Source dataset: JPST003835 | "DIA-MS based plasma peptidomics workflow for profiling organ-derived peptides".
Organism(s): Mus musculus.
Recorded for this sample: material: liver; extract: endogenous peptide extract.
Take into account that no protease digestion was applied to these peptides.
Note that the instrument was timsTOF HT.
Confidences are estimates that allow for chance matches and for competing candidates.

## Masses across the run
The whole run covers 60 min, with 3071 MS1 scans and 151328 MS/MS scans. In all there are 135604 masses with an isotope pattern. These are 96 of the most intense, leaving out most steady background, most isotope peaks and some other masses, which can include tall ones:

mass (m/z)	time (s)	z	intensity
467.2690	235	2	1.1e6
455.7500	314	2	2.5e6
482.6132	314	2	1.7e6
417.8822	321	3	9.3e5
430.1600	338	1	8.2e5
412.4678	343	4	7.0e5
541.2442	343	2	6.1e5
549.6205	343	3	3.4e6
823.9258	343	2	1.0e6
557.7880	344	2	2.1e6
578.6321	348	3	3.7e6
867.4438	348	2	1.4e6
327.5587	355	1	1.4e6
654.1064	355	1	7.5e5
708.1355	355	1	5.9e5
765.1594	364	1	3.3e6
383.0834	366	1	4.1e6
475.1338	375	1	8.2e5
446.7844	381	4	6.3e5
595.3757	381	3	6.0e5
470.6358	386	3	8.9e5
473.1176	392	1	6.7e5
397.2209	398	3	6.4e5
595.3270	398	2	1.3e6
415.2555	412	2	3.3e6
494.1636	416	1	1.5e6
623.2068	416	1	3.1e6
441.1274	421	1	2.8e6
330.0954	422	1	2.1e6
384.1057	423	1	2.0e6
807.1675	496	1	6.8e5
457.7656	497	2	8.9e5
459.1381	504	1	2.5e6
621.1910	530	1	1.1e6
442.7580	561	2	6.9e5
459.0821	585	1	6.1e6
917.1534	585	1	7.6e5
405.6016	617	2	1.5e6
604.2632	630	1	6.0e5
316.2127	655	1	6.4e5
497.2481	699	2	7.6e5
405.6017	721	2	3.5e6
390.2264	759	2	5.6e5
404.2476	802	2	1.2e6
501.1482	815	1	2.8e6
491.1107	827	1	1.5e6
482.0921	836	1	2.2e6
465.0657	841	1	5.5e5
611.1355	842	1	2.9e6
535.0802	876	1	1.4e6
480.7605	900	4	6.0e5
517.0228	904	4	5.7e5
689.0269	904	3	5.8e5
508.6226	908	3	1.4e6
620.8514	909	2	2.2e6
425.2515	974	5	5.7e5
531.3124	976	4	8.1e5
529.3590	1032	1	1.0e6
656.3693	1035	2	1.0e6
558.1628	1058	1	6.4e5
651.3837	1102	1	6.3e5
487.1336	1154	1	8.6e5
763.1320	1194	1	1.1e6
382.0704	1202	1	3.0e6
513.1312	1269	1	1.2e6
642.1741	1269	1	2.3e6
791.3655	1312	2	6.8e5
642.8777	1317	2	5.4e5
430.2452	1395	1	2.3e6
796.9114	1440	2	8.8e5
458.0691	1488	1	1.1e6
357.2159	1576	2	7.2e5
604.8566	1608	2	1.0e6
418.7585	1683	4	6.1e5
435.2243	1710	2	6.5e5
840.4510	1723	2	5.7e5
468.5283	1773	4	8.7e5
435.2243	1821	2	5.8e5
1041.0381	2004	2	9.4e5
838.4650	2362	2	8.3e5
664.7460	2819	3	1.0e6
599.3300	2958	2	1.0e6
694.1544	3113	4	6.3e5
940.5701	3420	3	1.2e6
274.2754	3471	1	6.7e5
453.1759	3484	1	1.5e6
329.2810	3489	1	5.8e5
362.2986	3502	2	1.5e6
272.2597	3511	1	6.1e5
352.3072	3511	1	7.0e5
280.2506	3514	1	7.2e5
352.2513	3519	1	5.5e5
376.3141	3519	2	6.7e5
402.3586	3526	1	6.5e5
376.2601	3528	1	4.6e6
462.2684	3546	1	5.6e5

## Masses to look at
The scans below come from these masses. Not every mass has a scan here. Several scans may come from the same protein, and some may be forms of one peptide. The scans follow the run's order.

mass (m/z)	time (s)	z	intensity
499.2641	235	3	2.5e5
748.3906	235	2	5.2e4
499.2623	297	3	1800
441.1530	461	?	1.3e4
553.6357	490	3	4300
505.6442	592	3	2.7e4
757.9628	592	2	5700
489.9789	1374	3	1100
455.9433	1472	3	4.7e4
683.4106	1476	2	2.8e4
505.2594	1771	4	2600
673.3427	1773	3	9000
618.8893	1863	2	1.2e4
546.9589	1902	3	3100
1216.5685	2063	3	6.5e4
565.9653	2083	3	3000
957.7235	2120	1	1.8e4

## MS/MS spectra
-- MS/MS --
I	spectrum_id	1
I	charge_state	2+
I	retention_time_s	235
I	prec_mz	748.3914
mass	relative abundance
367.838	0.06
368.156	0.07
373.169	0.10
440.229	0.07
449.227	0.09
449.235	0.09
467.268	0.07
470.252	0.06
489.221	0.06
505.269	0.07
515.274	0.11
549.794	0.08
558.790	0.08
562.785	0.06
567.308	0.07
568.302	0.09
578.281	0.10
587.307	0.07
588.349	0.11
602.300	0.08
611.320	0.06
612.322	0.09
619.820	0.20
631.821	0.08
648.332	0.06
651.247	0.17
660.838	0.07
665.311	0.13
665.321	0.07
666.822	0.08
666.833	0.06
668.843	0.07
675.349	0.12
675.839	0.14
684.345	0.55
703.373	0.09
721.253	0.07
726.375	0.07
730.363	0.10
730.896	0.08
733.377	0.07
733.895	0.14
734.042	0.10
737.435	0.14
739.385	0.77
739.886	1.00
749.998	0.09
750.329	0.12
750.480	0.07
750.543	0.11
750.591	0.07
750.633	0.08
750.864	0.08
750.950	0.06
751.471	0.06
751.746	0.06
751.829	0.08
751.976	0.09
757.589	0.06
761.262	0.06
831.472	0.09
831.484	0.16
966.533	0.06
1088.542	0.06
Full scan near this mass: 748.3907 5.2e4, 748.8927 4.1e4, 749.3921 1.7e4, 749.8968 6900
Peaks accounted for: y4 (449.235); y5 (578.281); y6 (665.311); y12^2 (648.332); b7 (703.373); b8 (831.472); b13^2 (675.349); b10-18^2 (515.274); b11-18^2 (558.790); b12-18^2 (602.300); b13-17^2 (666.822); precursor-18^2 (739.385); precursor-17^2 (739.886)
Best hit: SLRASTSKSESSQK [0.90]

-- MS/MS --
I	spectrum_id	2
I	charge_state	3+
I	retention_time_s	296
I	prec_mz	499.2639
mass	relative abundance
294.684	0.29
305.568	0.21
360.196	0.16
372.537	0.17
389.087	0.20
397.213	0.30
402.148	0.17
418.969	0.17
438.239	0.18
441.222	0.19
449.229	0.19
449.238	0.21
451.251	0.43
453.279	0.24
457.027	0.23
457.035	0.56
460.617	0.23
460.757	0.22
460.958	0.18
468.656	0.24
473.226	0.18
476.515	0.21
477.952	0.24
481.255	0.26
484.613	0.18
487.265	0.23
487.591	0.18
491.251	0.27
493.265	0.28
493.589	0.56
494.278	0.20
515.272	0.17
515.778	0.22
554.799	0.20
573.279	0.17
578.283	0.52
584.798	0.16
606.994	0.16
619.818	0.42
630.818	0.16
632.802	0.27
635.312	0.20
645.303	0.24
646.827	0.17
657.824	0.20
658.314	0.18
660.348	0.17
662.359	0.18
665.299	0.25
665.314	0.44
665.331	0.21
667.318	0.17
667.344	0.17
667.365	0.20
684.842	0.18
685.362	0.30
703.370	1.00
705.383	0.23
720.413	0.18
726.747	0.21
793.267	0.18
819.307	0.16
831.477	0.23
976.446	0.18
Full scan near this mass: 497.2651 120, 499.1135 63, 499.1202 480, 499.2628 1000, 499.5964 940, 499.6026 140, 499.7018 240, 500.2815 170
Same neutral mass as scan 1, at another charge. The peaks in common include scan 1's b7, b8, y4, y5 and y6.
Peaks accounted for: y4 (449.238); y5 (578.283); y6 (665.314); y7^2 (397.213); y9^2 (491.251); b7 (703.370); b8 (831.477); b7-18 (685.362); b9-17^2 (451.251); b10-18^2 (515.272); precursor-18^3 (493.265); precursor-17^3 (493.589)
Best hit: SLRASTSKSESSQK [0.90]

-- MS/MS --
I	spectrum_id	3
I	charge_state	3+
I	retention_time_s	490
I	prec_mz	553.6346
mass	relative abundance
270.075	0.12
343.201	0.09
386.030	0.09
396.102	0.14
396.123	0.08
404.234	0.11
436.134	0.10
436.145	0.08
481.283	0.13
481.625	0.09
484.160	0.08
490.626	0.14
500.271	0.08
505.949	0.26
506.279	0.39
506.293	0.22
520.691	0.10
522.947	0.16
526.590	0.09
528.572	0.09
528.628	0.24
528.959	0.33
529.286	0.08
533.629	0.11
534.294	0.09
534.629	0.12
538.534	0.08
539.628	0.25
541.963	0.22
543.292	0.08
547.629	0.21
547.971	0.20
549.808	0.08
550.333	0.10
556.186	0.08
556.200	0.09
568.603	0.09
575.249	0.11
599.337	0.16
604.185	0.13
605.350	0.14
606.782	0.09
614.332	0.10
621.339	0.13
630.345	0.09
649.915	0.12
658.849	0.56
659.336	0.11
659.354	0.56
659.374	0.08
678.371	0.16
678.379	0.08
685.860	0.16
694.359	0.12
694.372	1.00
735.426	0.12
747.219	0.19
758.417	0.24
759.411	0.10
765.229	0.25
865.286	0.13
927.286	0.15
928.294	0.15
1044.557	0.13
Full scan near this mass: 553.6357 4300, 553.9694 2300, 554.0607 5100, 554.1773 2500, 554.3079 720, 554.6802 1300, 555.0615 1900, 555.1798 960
Peaks accounted for: y10 (1044.557); y12^2 (630.345); y13^2 (658.849); y14^2 (694.372); y15^2 (758.417); y15^3 (505.949); b3 (343.201); b12^2 (614.332); b13^2 (678.371); y12-18^2 (621.339); y14-17^2 (685.860); precursor-18^3 (547.629); precursor-17^3 (547.971); y15^3 isotope (506.279); y13^2 isotope (659.354)
Best hit: [Acetyl]-TKAGSKGGNLRDKLDG [0.90]

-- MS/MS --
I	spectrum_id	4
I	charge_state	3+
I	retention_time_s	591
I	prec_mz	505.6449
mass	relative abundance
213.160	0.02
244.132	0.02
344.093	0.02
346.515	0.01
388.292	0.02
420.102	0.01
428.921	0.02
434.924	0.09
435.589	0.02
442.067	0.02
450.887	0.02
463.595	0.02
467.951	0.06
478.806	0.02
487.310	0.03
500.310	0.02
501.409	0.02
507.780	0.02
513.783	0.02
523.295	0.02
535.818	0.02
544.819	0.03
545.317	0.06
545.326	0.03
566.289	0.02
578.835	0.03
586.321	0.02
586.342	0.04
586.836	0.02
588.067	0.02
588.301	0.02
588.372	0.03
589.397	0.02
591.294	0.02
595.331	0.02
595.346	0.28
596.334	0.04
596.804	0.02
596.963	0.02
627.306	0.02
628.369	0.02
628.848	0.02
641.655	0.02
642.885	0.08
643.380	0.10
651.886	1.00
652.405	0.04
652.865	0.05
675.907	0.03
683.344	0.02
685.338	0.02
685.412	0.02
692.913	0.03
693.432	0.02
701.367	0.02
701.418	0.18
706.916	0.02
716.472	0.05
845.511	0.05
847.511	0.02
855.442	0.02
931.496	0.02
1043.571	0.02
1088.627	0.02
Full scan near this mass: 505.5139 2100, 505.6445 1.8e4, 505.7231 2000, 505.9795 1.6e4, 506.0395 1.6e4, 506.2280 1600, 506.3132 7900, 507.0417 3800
Peaks accounted for: y3 (388.292); y5 (588.372); y6 (716.472); y7 (845.511); y8^2 (487.310); y9 (1088.627); y9^2 (544.819); y10^2 (595.346); y11^2 (651.886); y11^3 (434.924); y12^2 (701.418); y12^3 (467.951); b2 (213.160); b11^2 (628.369); y4-17 (500.310); y9-18^2 (535.818); y10-18^2 (586.342); y10-17^2 (586.836); y11-18^2 (642.885); y11-17^2 (643.380); y12-17^2 (692.913); b6-18 (652.405); b12-18^2 (675.907); DK internal (244.132); y9^2 isotope (545.326)
Best hit: LVITDKEKAEKLK [0.99]

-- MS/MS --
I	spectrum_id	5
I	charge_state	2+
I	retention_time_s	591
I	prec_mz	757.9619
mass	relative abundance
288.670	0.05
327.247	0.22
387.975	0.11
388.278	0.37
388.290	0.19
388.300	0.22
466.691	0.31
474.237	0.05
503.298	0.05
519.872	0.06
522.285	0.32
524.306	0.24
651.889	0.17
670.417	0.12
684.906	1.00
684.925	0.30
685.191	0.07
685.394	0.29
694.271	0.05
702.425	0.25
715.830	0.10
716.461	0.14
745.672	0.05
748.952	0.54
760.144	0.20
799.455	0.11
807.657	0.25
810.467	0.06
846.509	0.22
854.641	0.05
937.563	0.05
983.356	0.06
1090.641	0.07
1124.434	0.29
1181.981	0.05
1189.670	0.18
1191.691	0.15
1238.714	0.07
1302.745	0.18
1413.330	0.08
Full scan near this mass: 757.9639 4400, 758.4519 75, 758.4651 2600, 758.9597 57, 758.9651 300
Same neutral mass as scan 4, at another charge and at about the same time. Recurring here: that scan's y3, y6 and y11^2.
Peaks accounted for: y3 (388.290); y6 (716.461); y10 (1189.670); y11 (1302.745); y11^2 (651.889); b6 (670.417); b7 (799.455); b12^2 (684.906); b5-18 (524.306); b11-17 (1238.714); precursor-18^2 (748.952)
Best hit: LVITDKEKAEKLK [0.99]

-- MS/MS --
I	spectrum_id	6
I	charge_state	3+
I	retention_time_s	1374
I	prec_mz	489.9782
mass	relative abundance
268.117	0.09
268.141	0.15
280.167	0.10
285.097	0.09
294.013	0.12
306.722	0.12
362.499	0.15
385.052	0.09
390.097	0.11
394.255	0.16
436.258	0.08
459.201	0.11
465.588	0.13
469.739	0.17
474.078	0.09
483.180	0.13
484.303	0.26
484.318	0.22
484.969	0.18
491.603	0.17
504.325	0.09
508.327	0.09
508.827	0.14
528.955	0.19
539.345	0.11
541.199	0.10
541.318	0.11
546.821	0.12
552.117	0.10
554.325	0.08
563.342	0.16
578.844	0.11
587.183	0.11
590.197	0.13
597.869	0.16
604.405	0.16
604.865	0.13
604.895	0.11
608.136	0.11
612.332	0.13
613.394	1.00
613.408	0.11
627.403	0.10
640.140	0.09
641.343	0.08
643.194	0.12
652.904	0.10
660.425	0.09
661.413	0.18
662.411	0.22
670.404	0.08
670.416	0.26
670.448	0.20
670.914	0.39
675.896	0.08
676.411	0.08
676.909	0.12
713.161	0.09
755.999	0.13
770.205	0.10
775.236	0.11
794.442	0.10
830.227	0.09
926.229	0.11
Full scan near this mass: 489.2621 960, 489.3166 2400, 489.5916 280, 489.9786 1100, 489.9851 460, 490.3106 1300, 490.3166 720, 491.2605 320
Peaks accounted for: y4 (504.325); y5 (660.425); y8^2 (508.327); y10^2 (613.394); y11^2 (670.416); b9^2 (539.345); b10^2 (604.865); b11^2 (661.413); b4-17 (436.258); b11-17^2 (652.904); precursor-17^3 (484.303); y11^2 isotope (670.914)
Best hit: KNPLKNLRIMLK [0.99]

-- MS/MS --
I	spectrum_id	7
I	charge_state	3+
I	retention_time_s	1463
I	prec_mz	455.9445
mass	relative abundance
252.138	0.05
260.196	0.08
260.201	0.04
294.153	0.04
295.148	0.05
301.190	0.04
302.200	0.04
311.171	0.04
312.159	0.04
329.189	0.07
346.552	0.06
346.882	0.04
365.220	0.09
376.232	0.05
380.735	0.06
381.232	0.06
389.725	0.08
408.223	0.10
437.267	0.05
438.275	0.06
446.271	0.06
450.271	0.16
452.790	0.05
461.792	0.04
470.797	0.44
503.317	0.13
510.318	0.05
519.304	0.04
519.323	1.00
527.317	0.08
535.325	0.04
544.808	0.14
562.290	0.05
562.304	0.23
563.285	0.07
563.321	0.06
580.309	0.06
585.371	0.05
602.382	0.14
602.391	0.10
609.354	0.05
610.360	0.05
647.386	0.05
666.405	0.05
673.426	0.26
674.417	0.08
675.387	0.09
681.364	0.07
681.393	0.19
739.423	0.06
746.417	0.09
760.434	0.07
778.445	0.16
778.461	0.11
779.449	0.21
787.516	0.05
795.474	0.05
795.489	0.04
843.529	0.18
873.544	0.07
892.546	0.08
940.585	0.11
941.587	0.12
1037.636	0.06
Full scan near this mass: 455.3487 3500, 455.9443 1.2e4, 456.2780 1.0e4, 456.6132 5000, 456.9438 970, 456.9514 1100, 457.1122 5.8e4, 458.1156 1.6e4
Peaks accounted for: y2 (260.196); y4 (503.317); y5 (602.391); y6 (673.426); y8 (843.529); y9 (940.585); y9^2 (470.797); y10 (1037.636); y10^2 (519.323); y10^3 (346.552); b6 (580.309); b12^2 (610.360); y5-17 (585.371); y9-18^2 (461.792); y10-18^2 (510.318); b3-18 (311.171); b3-17 (312.159); b4-18 (408.223); b6-18 (562.304); b6-17 (563.285); b7-18 (675.387); b8-18 (746.417); b11-18^2 (544.808); a3 (301.190); precursor-17^3 (450.271); LPPG internal (365.220); PGLAV internal (438.275); PPGLAV internal (535.325); y9 isotope (941.587)
Best hit: QSLPPGLAVKDLK [0.99]

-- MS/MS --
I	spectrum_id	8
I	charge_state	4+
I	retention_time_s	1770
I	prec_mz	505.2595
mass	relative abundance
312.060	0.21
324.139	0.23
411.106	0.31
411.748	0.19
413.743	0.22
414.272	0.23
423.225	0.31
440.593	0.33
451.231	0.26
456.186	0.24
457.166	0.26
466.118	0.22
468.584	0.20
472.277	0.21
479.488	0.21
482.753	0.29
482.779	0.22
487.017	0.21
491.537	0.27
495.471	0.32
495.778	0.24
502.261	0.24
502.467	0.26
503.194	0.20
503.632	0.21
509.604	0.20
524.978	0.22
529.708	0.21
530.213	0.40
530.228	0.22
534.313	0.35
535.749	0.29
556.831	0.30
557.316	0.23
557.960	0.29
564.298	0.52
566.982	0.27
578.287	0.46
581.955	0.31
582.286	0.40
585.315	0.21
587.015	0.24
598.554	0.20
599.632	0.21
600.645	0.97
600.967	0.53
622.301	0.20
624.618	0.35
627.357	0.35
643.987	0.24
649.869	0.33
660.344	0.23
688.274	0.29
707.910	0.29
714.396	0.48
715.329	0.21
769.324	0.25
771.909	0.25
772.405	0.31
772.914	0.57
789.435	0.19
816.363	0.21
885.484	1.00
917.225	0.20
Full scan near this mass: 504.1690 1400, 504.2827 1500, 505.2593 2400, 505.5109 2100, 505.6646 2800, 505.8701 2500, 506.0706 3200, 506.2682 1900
Peaks accounted for: y4 (414.272); y6 (660.344); y8 (885.484); y10^2 (556.831); y11^2 (649.869); y12^2 (714.396); y13^2 (771.909); y14^4 (423.225); y13^2 isotope (772.405)
Best hit: AEQFDEWVKPKDMLGPK [0.90]

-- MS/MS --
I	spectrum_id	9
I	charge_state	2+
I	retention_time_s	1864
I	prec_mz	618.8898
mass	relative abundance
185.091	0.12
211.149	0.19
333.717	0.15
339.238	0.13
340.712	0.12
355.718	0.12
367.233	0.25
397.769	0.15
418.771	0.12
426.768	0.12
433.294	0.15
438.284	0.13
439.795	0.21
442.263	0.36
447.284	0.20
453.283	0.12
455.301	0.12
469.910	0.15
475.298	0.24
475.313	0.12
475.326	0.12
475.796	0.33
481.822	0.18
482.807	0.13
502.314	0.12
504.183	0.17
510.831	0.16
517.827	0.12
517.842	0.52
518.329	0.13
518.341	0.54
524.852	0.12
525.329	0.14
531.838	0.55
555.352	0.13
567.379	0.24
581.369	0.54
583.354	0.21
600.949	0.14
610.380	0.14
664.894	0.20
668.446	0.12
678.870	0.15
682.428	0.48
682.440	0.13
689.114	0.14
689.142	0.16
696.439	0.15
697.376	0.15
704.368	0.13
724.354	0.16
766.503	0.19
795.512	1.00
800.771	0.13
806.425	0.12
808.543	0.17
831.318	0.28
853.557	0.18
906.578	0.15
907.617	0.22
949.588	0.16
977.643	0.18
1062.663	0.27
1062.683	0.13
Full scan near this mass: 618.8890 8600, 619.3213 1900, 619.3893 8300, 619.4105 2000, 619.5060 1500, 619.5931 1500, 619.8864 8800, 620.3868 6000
Peaks accounted for: y5 (442.263); y6 (555.352); y9 (853.557); b2 (185.091); b6 (583.354); b7 (682.428); b8 (795.512); b9^2 (426.768); b10 (949.588); b10^2 (475.298); b11 (1062.663); b11^2 (531.838); b12^2 (581.369); y4-18 (367.233); y9-17^2 (418.771); y10-17^2 (482.807); y11-17^2 (518.329); precursor-17^2 (610.380)
Best hit: [Acetyl]-AAAKKAVLGPLVG [0.99]

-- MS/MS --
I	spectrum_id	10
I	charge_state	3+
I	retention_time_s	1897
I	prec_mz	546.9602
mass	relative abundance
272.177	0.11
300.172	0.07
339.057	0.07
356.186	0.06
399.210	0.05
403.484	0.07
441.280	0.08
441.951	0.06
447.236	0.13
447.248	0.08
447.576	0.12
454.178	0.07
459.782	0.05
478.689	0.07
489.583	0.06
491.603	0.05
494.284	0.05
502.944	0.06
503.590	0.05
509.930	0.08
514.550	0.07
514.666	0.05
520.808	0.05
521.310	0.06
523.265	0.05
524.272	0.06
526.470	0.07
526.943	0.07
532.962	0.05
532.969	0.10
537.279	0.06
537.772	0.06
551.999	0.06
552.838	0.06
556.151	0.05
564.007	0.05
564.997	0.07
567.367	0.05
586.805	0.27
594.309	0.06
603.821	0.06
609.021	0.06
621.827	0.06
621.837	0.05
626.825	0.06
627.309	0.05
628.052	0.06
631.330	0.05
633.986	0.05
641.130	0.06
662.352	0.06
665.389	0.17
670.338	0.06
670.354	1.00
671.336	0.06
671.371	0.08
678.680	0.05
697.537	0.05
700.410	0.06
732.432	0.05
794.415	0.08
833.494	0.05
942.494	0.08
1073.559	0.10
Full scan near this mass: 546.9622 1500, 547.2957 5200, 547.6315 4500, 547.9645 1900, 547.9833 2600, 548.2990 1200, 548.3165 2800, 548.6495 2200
Peaks accounted for: y5 (665.389); y10^2 (621.827); y11^2 (670.354); y11^3 (447.236); b2 (300.172); a2 (272.177); PAVM internal (399.210)
Best hit: IWPAVMFEPQRKH [0.90]

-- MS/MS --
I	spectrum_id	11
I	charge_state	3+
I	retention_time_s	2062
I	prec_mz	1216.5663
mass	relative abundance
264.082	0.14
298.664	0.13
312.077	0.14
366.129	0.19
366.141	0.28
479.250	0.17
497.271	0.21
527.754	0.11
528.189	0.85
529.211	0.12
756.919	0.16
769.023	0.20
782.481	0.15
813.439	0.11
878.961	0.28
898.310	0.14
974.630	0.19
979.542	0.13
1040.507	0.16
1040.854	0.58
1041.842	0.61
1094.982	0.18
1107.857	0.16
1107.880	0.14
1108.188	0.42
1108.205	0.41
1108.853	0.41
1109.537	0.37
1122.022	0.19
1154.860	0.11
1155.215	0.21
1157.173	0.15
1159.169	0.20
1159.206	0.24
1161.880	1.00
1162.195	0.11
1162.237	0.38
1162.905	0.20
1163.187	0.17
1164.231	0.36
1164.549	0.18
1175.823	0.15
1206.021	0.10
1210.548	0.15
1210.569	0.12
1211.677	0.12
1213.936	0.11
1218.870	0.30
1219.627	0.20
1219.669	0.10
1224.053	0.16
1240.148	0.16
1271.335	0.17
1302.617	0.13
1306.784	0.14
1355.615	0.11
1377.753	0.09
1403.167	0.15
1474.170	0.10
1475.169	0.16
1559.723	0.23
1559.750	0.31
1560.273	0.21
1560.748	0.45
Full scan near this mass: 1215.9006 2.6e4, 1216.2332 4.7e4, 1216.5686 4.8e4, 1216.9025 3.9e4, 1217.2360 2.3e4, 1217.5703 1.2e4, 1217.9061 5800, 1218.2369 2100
Peaks accounted for: no assignments
Best hit: unidentified

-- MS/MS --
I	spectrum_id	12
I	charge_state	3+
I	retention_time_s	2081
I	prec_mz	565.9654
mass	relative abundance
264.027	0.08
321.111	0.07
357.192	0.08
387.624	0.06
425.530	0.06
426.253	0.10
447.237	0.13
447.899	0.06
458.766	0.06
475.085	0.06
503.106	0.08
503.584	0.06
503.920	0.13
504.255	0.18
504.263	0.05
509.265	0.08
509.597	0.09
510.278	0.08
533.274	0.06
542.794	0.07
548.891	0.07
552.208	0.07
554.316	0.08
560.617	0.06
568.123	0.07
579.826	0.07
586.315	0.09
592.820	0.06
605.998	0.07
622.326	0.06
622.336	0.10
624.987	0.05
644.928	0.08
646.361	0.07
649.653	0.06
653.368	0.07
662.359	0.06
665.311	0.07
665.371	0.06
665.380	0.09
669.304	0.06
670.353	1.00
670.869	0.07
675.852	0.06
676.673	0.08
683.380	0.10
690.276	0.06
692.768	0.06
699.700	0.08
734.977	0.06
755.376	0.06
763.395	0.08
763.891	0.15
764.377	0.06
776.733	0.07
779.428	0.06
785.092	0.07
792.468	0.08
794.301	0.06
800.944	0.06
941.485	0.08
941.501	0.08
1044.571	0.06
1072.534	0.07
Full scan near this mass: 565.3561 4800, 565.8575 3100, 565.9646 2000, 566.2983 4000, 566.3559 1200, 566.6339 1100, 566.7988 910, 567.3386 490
Against scan 10, this peptide measures about 57.02 Da heavier. Shared peaks include scan 10's y5, y11^2 and y11^3. Moved by the same mass: that scan's b2 to 357.192 (b3 here).
Peaks accounted for: y5 (665.380); y7 (941.501); y8 (1072.534); y9^2 (586.315); y11^2 (670.353); y11^3 (447.237); y12^2 (763.395); y12^3 (509.265); b3 (357.192); b7 (755.376); y12^3 isotope (509.597)
Best hit: GIWPAVMFEPQRKH [0.90]

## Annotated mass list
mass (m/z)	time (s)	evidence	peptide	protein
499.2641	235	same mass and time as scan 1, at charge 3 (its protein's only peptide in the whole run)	SLRASTSKSESSQK	Rps6 (rests on one peptide)
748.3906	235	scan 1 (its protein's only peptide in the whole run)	SLRASTSKSESSQK	Rps6 (rests on one peptide)
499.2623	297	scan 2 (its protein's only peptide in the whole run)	SLRASTSKSESSQK	Rps6 (rests on one peptide)
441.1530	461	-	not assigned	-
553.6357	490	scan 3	[Acetyl]-TKAGSKGGNLRDKLDG	Lrrc59
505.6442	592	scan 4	LVITDKEKAEKLK	Rpl38
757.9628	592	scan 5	LVITDKEKAEKLK	Rpl38
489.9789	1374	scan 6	KNPLKNLRIMLK	Rpl4
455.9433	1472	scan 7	QSLPPGLAVKDLK	Rpl38
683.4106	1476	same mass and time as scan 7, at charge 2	QSLPPGLAVKDLK	Rpl38
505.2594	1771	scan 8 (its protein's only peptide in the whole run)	AEQFDEWVKPKDMLGPK	Fh (rests on one peptide)
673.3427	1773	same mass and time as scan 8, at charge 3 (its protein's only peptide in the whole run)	AEQFDEWVKPKDMLGPK	Fh (rests on one peptide)
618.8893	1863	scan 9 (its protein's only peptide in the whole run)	[Acetyl]-AAAKKAVLGPLVG	Gk (rests on one peptide)
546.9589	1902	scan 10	IWPAVMFEPQRKH	Acer3
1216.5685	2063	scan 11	not assigned	-
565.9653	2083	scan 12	GIWPAVMFEPQRKH	Acer3
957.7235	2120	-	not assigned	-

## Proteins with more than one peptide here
- Scans 4, 5 and 7: 2 peptides of Large ribosomal subunit protein eL38 (Rpl38, Q9JJI8). These scans cover residues 45-70 of its 70 residues.
- Scans 10 and 12: 2 peptides of Alkaline ceramidase 3 (Acer3, Q9D099). These scans cover residues 254-267 of its 267 residues.